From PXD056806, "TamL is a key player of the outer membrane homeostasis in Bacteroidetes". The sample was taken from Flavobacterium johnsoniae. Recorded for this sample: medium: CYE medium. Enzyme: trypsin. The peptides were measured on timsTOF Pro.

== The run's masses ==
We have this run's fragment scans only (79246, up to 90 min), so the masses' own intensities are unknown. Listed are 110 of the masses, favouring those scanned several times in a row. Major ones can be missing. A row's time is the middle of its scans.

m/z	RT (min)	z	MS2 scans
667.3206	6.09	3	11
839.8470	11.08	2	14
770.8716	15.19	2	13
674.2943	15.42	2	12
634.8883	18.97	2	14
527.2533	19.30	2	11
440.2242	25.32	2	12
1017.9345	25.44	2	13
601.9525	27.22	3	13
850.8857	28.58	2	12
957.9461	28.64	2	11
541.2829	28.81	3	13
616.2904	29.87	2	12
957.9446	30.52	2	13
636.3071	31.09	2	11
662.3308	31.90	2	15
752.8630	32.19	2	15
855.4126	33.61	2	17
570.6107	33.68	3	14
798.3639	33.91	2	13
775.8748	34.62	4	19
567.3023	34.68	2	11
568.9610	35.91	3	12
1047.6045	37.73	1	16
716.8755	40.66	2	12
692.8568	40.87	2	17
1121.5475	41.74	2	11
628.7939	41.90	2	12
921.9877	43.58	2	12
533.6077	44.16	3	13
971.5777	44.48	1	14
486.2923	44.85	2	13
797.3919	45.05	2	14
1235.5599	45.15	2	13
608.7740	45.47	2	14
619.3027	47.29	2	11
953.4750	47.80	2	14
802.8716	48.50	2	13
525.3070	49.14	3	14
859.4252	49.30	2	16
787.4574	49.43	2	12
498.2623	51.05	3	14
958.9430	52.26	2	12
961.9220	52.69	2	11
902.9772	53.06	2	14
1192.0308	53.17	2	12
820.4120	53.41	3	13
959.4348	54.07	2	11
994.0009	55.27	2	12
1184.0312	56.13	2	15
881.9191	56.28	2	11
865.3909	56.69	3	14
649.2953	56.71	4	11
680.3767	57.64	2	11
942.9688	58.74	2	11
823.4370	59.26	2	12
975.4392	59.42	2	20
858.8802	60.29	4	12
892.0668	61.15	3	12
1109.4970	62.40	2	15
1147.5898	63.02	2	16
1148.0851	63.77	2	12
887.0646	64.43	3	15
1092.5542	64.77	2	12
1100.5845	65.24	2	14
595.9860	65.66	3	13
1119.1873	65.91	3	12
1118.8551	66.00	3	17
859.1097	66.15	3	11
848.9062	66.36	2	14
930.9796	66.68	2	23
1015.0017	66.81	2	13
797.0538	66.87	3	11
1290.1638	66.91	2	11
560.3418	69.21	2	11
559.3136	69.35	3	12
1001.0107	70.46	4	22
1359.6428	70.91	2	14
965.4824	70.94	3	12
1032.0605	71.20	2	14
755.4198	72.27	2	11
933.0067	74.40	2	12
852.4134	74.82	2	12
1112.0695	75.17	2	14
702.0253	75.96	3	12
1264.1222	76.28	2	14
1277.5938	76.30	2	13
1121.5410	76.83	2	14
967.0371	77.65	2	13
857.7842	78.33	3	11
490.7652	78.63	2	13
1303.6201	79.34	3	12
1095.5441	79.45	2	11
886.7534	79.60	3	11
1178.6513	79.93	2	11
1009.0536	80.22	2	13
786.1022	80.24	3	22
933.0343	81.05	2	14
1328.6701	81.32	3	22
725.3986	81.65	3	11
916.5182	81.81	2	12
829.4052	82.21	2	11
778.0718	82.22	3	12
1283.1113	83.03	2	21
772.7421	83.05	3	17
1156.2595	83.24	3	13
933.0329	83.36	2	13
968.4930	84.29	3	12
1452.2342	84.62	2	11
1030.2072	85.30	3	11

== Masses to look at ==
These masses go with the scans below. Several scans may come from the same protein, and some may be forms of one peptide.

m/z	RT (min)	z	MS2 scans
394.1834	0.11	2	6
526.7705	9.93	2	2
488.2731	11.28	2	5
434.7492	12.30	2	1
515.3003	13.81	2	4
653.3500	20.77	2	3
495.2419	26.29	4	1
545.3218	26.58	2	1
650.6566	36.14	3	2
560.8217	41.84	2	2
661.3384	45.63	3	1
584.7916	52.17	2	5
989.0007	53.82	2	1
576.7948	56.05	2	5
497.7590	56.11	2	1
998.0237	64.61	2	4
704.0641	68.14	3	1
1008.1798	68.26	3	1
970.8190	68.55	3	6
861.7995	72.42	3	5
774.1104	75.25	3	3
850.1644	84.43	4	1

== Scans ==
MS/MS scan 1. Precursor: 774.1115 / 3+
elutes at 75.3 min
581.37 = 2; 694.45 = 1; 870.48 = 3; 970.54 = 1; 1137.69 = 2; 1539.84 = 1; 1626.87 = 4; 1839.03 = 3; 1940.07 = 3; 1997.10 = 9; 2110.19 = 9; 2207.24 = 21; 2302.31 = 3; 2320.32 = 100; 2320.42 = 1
Top candidate: IPLGTVISC[+57.0215]IELRPGQGAVIAR - 90%
Peak labels: y11 = 1137.69; y14 +C[+57.0215]IE = 1539.84; y15 +S = 1626.87; y16^2 +I = 870.48; y17 +V = 1839.03; y18 +T = 1940.07; y18^2 = 970.54; y19 +G = 1997.10; y20 +L = 2110.19; y21 +P = 2207.24; b6 = 581.37; b7 +I = 694.45; precursor = 2320.32

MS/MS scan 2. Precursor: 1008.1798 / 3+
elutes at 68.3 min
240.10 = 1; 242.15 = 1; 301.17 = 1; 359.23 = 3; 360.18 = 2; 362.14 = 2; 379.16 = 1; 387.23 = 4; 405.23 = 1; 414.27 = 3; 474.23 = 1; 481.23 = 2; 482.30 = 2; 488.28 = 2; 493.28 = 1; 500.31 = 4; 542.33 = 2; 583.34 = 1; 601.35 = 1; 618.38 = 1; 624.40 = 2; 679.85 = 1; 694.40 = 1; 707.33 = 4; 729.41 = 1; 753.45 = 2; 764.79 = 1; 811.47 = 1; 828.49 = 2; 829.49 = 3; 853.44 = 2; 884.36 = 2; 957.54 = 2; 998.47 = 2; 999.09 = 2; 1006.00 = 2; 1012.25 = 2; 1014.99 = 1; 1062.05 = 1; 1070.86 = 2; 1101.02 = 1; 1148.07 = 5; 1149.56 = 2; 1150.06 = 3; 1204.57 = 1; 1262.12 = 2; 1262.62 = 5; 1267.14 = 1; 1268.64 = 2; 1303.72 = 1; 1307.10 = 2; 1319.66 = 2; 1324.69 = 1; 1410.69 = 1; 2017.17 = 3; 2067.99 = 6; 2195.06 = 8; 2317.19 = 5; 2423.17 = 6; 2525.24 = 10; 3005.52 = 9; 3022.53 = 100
Top candidate: TSVVITQVQGSC[+57.0215]GC[+57.0215]TATDYIKEPILPGK - 90%
Peak labels: y4 = 414.27; y6 +PI = 624.40; y7 +E = 753.45; y15^2 = 853.44; y20 = 2195.06; y23^2 +TQV = 1262.12; b4 = 387.23; b5 +I = 500.31; b6 +T = 601.35; b7 +Q = 729.41; b8 +V = 828.49; b5-18 = 482.30; b6-18 = 583.34; b8-17 = 811.47; a4 = 359.23; precursor = 3022.53; y23^2 13C = 1262.62

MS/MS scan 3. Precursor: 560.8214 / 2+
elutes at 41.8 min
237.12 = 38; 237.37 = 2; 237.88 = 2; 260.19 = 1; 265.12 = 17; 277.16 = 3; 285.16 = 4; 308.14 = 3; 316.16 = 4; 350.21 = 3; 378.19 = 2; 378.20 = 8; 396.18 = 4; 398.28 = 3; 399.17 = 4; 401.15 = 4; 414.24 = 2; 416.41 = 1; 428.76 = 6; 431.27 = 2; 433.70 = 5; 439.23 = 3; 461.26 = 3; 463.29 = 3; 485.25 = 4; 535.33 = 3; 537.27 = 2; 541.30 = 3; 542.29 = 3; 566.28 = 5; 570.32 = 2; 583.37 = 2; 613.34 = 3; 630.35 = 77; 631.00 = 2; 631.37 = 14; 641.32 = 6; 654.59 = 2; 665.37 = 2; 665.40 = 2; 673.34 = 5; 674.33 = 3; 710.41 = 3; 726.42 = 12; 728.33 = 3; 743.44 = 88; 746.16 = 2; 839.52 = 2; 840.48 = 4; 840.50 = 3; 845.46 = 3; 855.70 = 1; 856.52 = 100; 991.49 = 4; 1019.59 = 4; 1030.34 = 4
Top candidate: TYIIAQNGLK - 99%
Peak labels: y2 +LK = 260.19; y6 = 630.35; y7 +I = 743.44; y8 +I = 856.52; y8^2 = 428.76; y9 +Y = 1019.59; b2 +TY = 265.12; b3 +I = 378.20; y4-17 = 414.24; y5-17 = 542.29; y6-17 = 613.34; y7-17 = 726.42; a2 = 237.12; a3 = 350.21; int(YI) = 277.16; int(NGL) = 285.16

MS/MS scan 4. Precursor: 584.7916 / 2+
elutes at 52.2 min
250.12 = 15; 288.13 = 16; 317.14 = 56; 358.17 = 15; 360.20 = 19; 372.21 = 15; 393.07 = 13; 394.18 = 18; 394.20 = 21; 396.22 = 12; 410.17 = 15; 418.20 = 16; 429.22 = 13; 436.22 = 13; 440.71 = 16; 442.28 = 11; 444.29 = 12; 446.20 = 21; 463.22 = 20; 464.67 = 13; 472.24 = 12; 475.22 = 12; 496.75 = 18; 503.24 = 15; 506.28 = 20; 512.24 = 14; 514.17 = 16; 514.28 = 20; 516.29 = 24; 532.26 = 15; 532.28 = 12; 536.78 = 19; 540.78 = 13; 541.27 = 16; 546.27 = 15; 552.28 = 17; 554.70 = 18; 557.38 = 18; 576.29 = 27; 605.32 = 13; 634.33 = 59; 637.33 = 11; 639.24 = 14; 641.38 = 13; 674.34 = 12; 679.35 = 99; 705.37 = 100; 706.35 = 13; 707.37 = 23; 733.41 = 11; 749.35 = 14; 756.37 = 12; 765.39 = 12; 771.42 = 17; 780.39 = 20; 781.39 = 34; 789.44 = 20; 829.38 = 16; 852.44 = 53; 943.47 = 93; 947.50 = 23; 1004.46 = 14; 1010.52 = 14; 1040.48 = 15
Top candidate: SAGTFAQLM[+15.9949]AR - 99%
Peak labels: y4 = 506.28; y5 +Q = 634.33; y6 +A = 705.37; y7 +F = 852.44; y9 +GT = 1010.52; y10^2 +A = 541.27; b4 = 317.14; y4-64 = 442.28; y6-64 = 641.38; y7-17^2 = 418.20; y9-18^2 = 496.75; y10-18^2 = 532.28; b5-18 = 446.20; precursor-17^2 = 576.29

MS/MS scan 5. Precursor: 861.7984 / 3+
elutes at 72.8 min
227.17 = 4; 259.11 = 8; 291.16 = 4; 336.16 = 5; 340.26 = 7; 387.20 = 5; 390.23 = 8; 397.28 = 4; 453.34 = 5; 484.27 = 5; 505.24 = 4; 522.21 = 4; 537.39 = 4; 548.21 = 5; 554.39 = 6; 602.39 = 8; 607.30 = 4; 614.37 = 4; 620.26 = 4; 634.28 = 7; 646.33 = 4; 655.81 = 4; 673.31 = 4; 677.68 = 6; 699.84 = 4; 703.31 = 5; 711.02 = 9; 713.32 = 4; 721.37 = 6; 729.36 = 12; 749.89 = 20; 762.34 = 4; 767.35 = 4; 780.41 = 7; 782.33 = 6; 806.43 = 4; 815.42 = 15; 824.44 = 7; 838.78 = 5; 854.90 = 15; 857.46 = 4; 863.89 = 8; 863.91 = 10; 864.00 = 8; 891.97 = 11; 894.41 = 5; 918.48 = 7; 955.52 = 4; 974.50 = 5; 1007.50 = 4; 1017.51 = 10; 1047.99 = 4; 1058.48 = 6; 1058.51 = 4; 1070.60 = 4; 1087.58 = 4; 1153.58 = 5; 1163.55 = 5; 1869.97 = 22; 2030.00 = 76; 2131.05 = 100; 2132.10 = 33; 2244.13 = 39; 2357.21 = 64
Top candidate: LILLTC[+57.0215]SATIGAVSNSDHQLVVSGK - 90%
Peak labels: y3 +SGK = 291.16; y4 +V = 390.23; y6 +LV = 602.39; y18^2 = 891.97; y19 +S = 1869.97; y20 +C[+57.0215] = 2030.00; y21 +T = 2131.05; y22 +L = 2244.13; y23 +L = 2357.21; b2 +LI = 227.17; b3 +L = 340.26; b4 +L = 453.34; b5 +T = 554.39; b9-18 = 955.52; b18-18^2 = 918.48

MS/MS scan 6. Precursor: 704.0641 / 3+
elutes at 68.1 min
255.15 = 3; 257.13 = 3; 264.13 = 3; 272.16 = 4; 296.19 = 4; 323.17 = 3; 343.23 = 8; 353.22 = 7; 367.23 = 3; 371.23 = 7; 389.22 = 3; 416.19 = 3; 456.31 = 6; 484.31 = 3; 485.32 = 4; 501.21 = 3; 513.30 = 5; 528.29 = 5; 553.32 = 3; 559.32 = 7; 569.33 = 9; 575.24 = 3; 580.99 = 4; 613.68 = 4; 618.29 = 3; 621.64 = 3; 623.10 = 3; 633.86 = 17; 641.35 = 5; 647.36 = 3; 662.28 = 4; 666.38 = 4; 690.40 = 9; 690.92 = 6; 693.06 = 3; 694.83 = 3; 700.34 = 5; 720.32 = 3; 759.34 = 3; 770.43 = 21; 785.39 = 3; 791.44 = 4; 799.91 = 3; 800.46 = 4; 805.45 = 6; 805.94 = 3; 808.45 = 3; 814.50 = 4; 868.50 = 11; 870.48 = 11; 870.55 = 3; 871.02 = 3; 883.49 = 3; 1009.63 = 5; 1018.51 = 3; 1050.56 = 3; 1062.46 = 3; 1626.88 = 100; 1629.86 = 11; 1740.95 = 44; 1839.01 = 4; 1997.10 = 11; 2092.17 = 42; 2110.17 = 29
Relative to scan 1, this peptide measures about 210.14 Da lighter. Shared peaks include scan 1's y15, y16^2, y17 and y19. Shifted by that mass: scan 1's b6 to 371.23 (b4 here), b7 to 484.31 (b5 here).
Top candidate: LGTVISC[+57.0215]IELRPGQGAVIAR - 90%
Peak labels: y9 = 868.50; y12^2 +ELR = 633.86; y13^2 +I = 690.40; y14^2 +C[+57.0215] = 770.43; y15 +S = 1626.88; y16^2 +I = 870.48; y17 +V = 1839.01; y17^3 = 613.68; y18^3 +T = 647.36; y19 +G = 1997.10; b3 +LGT = 272.16; b4 +V = 371.23; b5 +I = 484.31; y6-17 = 569.33; b4-18 = 353.22; a4 = 343.23; a5 = 456.31; precursor = 2110.17

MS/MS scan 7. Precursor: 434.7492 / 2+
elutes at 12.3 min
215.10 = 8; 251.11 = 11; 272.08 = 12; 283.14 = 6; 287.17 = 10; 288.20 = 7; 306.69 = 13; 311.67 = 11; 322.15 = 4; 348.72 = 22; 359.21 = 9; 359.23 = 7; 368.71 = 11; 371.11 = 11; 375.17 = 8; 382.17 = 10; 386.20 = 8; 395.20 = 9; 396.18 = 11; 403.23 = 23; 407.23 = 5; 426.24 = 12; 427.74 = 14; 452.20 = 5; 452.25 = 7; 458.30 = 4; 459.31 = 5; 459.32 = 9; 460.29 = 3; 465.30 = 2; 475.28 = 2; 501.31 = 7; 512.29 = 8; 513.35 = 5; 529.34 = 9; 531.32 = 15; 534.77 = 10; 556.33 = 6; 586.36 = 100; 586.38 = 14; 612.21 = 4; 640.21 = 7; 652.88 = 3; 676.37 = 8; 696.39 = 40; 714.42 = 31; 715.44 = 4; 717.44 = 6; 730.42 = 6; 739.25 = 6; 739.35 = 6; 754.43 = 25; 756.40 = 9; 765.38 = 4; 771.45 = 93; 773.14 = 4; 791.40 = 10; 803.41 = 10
Top candidate: PGQGAVIAR - 90%
Peak labels: y3 +IAR = 359.23; y4 +V = 458.30; y5 +A = 529.34; y6 +G = 586.36; y7 +Q = 714.42; y8 +G = 771.45; b3 +PGQ = 283.14; y8-17 = 754.43; b4-18 = 322.15; b8-18 = 676.37; precursor-17^2 = 426.24

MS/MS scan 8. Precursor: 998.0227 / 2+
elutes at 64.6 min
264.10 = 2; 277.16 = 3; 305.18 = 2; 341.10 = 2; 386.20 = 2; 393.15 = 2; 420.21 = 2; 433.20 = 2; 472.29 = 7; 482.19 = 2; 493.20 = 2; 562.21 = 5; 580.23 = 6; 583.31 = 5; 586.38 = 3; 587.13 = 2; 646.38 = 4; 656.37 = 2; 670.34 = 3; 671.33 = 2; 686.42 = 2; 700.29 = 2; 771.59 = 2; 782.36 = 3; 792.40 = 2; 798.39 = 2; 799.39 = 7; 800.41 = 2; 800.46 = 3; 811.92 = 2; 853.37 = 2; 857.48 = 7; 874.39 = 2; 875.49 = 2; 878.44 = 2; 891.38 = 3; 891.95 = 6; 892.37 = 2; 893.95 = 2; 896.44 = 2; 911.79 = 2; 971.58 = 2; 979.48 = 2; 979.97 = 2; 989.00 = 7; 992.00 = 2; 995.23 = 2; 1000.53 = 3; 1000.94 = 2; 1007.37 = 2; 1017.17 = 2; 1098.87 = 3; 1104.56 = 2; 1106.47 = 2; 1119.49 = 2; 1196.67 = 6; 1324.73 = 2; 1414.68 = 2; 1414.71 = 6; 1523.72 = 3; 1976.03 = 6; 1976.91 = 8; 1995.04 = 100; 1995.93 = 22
Top candidate: LVSGPESQ[+0.9840]PEIGNTLPLSR - 75%
Peak labels: y4 = 472.29; y6 +TL = 686.42; y7 +N = 800.46; y8 +G = 857.48; y11 +PEI = 1196.67; y17^2 = 891.95; b6 = 583.31; b7 +S = 670.34; b8 +Q[+0.9840] = 799.39; b9 +P = 896.44; b8-17 = 782.36; precursor = 1995.04

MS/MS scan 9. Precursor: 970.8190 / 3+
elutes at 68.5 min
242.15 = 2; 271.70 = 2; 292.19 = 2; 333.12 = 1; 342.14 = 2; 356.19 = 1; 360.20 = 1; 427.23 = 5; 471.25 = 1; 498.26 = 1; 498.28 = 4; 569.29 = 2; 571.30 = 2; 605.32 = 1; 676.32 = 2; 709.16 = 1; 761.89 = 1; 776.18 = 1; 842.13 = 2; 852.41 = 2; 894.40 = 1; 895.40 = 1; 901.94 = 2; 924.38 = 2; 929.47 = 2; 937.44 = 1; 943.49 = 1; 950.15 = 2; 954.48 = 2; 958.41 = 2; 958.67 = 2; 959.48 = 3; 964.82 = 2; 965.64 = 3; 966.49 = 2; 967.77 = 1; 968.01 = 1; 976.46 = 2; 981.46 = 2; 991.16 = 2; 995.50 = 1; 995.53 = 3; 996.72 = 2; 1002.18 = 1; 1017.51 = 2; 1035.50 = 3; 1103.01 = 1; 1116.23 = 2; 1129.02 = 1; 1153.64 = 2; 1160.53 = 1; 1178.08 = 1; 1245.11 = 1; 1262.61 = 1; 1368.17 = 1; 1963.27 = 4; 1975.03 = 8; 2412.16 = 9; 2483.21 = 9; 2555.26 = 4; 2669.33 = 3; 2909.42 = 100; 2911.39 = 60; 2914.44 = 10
Top candidate: not identified

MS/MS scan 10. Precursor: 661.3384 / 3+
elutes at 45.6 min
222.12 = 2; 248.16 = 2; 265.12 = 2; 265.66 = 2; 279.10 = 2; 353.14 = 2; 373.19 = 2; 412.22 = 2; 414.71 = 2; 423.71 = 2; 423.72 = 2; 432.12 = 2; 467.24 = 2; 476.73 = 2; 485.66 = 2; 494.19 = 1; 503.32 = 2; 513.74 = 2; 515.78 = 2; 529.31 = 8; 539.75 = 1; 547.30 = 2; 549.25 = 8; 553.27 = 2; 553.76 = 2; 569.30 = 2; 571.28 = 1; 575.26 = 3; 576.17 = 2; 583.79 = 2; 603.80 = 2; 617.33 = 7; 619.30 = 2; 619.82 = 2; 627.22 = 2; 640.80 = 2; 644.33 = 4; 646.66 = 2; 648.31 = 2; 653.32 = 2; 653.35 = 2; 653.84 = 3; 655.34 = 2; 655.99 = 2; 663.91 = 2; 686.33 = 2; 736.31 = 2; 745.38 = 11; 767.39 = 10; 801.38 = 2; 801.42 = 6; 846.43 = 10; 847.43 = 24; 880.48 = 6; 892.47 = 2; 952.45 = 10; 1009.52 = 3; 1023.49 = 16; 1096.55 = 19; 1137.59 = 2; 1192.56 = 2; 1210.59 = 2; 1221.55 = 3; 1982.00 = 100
Top candidate: FRVVN[+0.9840]GYDAITTDKPER - 85%
Peak labels: y4 = 529.31; y5 +D = 644.33; y6 +T = 745.38; y6^2 = 373.19; y7 +T = 846.43; y7^2 = 423.72; y9^2 +AI = 515.78; b5 = 617.33; b8 +GYD = 952.45; b8^2 = 476.73; b9 +A = 1023.49; y7-18^2 = 414.71; precursor-18^3 = 655.34; precursor = 1982.00

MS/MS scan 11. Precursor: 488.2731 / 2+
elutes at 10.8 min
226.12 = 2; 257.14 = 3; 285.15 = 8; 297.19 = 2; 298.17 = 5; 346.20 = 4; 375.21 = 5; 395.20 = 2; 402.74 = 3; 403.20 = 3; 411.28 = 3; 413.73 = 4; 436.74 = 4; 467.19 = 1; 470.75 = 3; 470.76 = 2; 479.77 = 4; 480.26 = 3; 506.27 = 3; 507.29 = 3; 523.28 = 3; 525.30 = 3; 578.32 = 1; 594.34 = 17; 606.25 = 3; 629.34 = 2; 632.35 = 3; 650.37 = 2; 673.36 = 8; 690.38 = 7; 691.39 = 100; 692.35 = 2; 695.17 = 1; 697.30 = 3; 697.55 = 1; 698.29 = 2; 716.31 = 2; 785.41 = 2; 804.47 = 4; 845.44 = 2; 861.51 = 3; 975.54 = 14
Top candidate: NGLPAKGYR - 99%
Peak labels: y3 +GYR = 395.20; y5 +AK = 594.34; y6 +P = 691.39; y6^2 = 346.20; y7 +L = 804.47; y7^2 = 402.74; y8 +G = 861.51; b3 +NGL = 285.15; y4-17 = 506.27; precursor-17^2 = 479.77; precursor = 975.54; int(PAK) = 297.19

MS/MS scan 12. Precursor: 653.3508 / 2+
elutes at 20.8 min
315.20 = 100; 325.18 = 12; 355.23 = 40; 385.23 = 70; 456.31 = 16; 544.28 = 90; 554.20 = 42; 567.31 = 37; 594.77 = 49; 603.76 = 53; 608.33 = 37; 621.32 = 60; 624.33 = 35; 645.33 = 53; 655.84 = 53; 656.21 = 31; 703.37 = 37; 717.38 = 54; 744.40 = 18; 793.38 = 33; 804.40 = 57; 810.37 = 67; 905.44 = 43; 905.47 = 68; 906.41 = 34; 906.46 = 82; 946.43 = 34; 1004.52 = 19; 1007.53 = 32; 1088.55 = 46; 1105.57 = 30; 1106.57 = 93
Top candidate: TVTVTTSAETAPK - 99%
Peak labels: y3 +APK = 315.20; y7 = 703.37; y8 +T = 804.40; y9 +T = 905.47; y10 +V = 1004.52; y11 +T = 1105.57; y11-17 = 1088.55; y11-18^2 = 544.28

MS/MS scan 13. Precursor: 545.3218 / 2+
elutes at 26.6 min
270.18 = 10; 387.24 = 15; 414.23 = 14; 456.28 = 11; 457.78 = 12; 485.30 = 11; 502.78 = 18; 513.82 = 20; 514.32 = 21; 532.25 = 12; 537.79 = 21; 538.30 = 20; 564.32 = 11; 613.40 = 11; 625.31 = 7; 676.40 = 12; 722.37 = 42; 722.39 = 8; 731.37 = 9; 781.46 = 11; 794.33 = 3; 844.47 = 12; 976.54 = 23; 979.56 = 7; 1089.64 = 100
Top candidate: IGKDIVM[+15.9949]AVK - 90%
Peak labels: y6 = 676.40; y9 +GKD = 976.54; b4 = 414.23; b8 = 844.47; precursor = 1089.64

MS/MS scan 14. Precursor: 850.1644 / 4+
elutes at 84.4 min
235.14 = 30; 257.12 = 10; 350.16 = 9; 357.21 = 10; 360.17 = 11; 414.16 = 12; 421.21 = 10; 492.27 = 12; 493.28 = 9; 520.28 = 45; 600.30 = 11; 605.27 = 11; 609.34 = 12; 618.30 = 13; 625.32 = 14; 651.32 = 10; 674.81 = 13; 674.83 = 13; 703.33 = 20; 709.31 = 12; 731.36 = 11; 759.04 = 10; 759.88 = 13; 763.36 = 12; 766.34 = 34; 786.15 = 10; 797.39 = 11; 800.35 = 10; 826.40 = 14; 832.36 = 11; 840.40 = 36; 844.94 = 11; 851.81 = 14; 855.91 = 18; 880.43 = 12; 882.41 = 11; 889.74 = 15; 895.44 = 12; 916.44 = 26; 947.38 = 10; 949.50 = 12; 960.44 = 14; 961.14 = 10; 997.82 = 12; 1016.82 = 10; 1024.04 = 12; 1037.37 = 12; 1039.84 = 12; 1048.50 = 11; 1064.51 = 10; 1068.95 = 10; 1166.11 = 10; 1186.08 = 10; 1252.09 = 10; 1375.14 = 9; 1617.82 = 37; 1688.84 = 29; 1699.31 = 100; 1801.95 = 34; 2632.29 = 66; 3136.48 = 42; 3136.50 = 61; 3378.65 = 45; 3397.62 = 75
Top candidate: VYSGLMDIMDDNELLAVIGHEIGHVANNDSR - 90%
Peak labels: y5 = 605.27; y12^2 = 674.83; y13^2 +G = 703.33; y14^2 +I = 759.88; y15 +V = 1617.82; y16 +A = 1688.84; y16^2 = 844.94; y17 +L = 1801.95; y23^3 = 840.40; y24 +I = 2632.29; y25^3 +D = 916.44; y27^3 +LM = 997.82; y28^3 +G = 1016.82; b5 = 520.28; b6 +M = 651.32; b7 +D = 766.34; b29 = 3136.48; y10-18 = 1064.51; y18-17^2 = 949.50; y22-17^2 = 1186.08; a2 = 235.14; precursor^2 = 1699.31; precursor = 3397.62; int(YSGL) = 421.21

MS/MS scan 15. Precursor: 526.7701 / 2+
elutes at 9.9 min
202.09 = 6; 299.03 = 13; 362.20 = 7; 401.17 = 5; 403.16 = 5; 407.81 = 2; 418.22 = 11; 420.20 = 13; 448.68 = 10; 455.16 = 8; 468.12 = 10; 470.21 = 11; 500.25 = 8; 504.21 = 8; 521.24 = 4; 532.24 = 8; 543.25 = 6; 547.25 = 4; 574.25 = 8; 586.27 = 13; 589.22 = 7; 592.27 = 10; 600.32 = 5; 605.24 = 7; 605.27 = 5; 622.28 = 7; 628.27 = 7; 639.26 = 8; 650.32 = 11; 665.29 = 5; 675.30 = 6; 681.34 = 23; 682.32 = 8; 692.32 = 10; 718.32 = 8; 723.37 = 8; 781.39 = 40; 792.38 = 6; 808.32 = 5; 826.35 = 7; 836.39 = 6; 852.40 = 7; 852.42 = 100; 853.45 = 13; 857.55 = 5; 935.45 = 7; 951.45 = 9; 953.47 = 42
Top candidate: VTATYNAANK - 99%
Peak labels: y7 = 781.39; y8 +A = 852.42; y9 +T = 953.47; b6 = 650.32; b8 +AA = 792.38; y5-17 = 500.25; y9-18 = 935.45

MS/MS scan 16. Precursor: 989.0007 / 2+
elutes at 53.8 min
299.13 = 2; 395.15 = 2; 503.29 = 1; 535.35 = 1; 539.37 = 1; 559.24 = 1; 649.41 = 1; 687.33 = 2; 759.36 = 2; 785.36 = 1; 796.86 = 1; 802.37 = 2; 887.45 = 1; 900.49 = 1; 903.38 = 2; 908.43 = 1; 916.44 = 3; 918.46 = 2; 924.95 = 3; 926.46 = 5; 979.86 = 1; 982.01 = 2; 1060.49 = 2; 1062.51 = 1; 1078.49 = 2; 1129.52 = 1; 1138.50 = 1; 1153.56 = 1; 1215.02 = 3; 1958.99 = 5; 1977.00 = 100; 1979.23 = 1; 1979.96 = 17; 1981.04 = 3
Top candidate: KQETEADLYSYNFLKK - 90%
Peak labels: y5 = 649.41; y15^2 = 924.95; b6 = 687.33; b7 +D = 802.37; b9 +LY = 1078.49; y15-17^2 = 916.44; b9-18 = 1060.49; precursor = 1977.00

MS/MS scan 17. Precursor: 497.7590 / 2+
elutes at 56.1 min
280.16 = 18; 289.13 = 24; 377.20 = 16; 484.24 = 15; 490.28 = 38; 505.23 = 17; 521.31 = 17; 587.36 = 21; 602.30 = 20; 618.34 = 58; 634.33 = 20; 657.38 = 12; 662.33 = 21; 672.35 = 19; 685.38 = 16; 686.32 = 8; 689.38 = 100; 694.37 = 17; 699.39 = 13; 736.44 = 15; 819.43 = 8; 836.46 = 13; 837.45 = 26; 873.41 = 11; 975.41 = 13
Top candidate: GTFAQLMAR - 98%
Peak labels: y3 +MAR = 377.20; y4 +L = 490.28; y6 +AQ = 689.38; y7 +F = 836.46; b5 = 505.23; b6 +L = 618.34; y6-17 = 672.35; y7-17 = 819.43

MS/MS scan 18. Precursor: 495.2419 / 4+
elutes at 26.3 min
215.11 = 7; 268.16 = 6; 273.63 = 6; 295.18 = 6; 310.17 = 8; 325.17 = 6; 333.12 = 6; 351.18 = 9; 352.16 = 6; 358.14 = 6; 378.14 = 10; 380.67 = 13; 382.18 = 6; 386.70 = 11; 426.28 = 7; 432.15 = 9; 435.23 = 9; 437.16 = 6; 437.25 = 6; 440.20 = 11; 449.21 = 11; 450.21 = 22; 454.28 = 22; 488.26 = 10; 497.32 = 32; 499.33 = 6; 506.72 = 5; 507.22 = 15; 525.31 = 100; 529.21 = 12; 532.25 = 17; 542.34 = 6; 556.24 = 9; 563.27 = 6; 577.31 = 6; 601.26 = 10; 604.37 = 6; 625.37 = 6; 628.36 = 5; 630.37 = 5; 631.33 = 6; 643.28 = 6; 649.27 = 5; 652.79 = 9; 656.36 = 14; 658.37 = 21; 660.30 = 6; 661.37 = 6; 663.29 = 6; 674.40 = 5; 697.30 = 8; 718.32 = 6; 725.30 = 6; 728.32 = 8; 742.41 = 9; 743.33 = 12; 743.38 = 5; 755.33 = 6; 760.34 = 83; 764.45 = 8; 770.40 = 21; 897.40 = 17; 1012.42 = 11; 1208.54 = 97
Top candidate: TRPVAMNPVDHPMGGGEGR - 99%
Peak labels: y6 = 532.25; y7 +M = 663.29; y8 +P = 760.34; y8^2 = 380.67; y9 +H = 897.40; y9^2 = 449.21; y10 +D = 1012.42; y10^2 = 506.72; y11^2 +V = 556.24; y12 +P = 1208.54; b4 = 454.28; b5 +A = 525.31; b6 +M = 656.36; b7 +N = 770.40; y2-17 = 215.11; y8-17 = 743.33; y9-18^2 = 440.20; y13-18^2 = 652.79; y14-18^2 = 718.32; b4-17 = 437.25; a4 = 426.28; a5 = 497.32; a6 = 628.36; int(VDH) = 352.16; int(PMGGGE) = 529.21

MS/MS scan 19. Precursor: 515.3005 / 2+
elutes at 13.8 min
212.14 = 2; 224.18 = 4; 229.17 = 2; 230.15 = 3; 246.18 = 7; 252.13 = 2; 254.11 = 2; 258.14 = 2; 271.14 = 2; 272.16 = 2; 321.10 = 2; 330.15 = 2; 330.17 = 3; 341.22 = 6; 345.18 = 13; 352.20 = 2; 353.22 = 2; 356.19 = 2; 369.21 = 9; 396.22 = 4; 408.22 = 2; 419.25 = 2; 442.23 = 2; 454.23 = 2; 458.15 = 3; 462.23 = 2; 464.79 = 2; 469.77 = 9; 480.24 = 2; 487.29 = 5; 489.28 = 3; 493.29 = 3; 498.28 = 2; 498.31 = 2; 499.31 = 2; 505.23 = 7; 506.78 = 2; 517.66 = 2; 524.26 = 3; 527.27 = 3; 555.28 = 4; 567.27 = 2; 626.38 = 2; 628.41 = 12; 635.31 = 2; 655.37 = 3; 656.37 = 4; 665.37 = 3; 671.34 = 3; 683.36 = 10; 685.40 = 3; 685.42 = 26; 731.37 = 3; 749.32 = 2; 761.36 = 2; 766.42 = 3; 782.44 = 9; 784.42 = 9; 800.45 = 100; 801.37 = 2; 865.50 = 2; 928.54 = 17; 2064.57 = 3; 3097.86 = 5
Top candidate: TKDGIPATVK - 99%
Peak labels: y2 +VK = 246.18; y6 = 628.41; y7 +G = 685.42; y8 +D = 800.45; y9 +K = 928.54; b2 +TK = 230.15; b3 +D = 345.18; b5^2 +GI = 258.14; b7 +PA = 683.36; b8 +T = 784.42; y8-18 = 782.44; b2-18 = 212.14; b7-18 = 665.37; b8-18 = 766.42; int(PATV) = 369.21

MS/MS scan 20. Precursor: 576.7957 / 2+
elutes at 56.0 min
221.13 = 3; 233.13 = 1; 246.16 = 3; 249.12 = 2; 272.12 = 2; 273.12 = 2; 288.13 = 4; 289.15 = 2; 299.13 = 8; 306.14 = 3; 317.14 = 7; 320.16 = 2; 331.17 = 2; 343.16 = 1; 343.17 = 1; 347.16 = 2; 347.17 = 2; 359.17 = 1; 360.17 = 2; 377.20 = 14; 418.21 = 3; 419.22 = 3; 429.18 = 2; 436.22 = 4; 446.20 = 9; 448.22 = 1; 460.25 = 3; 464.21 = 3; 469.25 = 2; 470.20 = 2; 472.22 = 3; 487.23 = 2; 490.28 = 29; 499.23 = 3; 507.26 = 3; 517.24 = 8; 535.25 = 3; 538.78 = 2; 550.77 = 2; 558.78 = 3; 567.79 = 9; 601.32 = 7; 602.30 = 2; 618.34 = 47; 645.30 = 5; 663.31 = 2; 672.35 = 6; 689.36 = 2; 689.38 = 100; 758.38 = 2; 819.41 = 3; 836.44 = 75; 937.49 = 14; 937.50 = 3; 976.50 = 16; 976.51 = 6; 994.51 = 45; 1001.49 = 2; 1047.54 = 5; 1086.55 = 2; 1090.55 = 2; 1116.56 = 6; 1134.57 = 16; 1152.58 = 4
Compared with scan 4, the neutral mass is about 15.99 Da lighter. Shared peaks include scan 4's b4. Shifted by that mass: scan 4's y4 to 490.28, y5 to 618.34, y6 to 689.38, y7 to 836.44, y9 to 994.51.
Top candidate: SAGTFAQLMAR - 99%
Peak labels: y2 +AR = 246.16; y3 +M = 377.20; y4 +L = 490.28; y5 +Q = 618.34; y6 +A = 689.38; y7 +F = 836.44; y8 +T = 937.49; y8^2 = 469.25; y9 +G = 994.51; b4 = 317.14; b5 +F = 464.21; b6 +A = 535.25; b7 +Q = 663.31; y3-17 = 360.17; y5-17 = 601.32; y6-17 = 672.35; y7-17 = 819.41; y8-18^2 = 460.25; y9-18 = 976.50; y10-18 = 1047.54; b4-18 = 299.13; b5-18 = 446.20; b6-18 = 517.24; b7-18 = 645.30; b8-18 = 758.38; a4 = 289.15; a5 = 436.22; a6 = 507.26; precursor-18^2 = 567.79; precursor = 1152.58; int(TF-28) = 221.13; int(TF) = 249.12; int(TFA) = 320.16; int(FAQ) = 347.17; int(TFAQ) = 448.22

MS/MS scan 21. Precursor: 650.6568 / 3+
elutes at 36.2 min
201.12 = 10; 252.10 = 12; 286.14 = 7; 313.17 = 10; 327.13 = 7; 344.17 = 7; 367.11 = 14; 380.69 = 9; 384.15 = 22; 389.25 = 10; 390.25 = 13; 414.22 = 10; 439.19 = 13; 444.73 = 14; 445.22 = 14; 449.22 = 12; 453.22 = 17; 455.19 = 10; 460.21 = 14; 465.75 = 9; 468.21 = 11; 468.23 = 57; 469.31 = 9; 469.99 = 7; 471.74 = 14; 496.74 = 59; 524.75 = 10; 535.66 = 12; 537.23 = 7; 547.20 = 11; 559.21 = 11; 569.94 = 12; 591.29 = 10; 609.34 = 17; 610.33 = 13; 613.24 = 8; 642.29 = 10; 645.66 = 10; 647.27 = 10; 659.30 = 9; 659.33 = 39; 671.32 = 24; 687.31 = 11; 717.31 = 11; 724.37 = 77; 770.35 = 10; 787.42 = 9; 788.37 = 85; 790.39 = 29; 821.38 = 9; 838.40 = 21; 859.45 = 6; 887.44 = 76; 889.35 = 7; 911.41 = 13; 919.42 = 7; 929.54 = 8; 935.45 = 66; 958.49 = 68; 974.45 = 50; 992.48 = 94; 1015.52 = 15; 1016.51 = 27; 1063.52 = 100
Top candidate: KLDSTNEVAGPNDGYTLR - 99%
Peak labels: y3 +TLR = 389.25; y5 +GY = 609.34; y6 +D = 724.37; y7 +N = 838.40; y8 +P = 935.45; y8^2 = 468.23; y9 +G = 992.48; y9^2 = 496.74; y10 +A = 1063.52; b6 = 659.33; b7 +E = 788.37; b8 +V = 887.44; b9 +A = 958.49; b10 +G = 1015.52; b13^2 +PND = 671.32; y7-17 = 821.38; y9-18 = 974.45; b7-18 = 770.35; a8 = 859.45; int(PND) = 327.13

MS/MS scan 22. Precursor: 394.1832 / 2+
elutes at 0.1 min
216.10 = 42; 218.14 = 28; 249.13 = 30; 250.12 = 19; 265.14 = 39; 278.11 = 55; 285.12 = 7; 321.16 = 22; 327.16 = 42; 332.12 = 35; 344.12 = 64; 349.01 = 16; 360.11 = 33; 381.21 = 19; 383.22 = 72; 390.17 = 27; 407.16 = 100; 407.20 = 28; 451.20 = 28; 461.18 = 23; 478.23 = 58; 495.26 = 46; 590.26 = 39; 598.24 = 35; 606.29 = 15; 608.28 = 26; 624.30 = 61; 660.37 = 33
Top candidate: none found

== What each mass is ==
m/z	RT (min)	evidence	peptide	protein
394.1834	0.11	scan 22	unknown	-
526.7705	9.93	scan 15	VTATYNAANK	DUF1573 domain-containing protein (A5F9Z9)
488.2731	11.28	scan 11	NGLPAKGYR	rplB
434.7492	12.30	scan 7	PGQGAVIAR	rplB
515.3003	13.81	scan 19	TKDGIPATVK	rplB
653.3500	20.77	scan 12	TVTVTTSAETAPK	DUF1573 domain-containing protein (A5F9Z9)
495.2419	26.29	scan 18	TRPVAMNPVDHPMGGGEGR	rplB
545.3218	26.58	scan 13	IGKDIVM[+15.9949]AVK	Fjoh_2560
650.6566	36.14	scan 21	KLDSTNEVAGPNDGYTLR	Putative metalloprotease (A0A1M5KTU8)
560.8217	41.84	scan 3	TYIIAQNGLK	rplB
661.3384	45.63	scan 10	FRVVN[+0.9840]GYDAITTDKPER	rplB
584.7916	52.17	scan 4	SAGTFAQLM[+15.9949]AR	rplB
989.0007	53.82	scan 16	KQETEADLYSYNFLKK	Putative metalloprotease (A0A1M5KTU8)
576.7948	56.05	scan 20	SAGTFAQLMAR	rplB
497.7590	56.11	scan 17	GTFAQLMAR	rplB
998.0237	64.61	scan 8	LVSGPESQ[+0.9840]PEIGNTLPLSR (uncertain)	rplB, if the peptide is right
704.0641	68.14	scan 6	LGTVISC[+57.0215]IELRPGQGAVIAR	rplB
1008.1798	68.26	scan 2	TSVVITQVQGSC[+57.0215]GC[+57.0215]TATDYIKEPILPGK	DUF1573 domain-containing protein (A5F9Z9)
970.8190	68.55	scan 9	unknown	-
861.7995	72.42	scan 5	LILLTC[+57.0215]SATIGAVSNSDHQLVVSGK	rplB
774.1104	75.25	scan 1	IPLGTVISC[+57.0215]IELRPGQGAVIAR	rplB
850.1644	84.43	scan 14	VYSGLMDIMDDNELLAVIGHEIGHVANNDSR	Putative metalloprotease (A0A1M5KTU8)

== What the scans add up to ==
- Scans 1, 3, 4, 5, 6, 7, 10, 11, 17, 18, 19 and 20: 11 peptides of Large ribosomal subunit protein uL2 (rplB, A5FMZ7). These scans cover residues 15-31, 70-79, 102-111, 135-167, 183-207, 220-238 and 248-256 of its 274 residues. Scan 8 may belong here too.
- Scans 2, 12 and 15: 3 peptides of DUF1573 domain-containing protein (Fjoh_4968, A5F9Z9). These scans cover residues 71-98, 102-111 and 117-129 of its 138 residues.
- Scans 14, 16 and 21: 3 peptides of Putative metalloprotease (SAMN05444388_103210, A0A1M5KTU8). These scans cover residues 58-75, 113-143 and 189-204 of its 290 residues.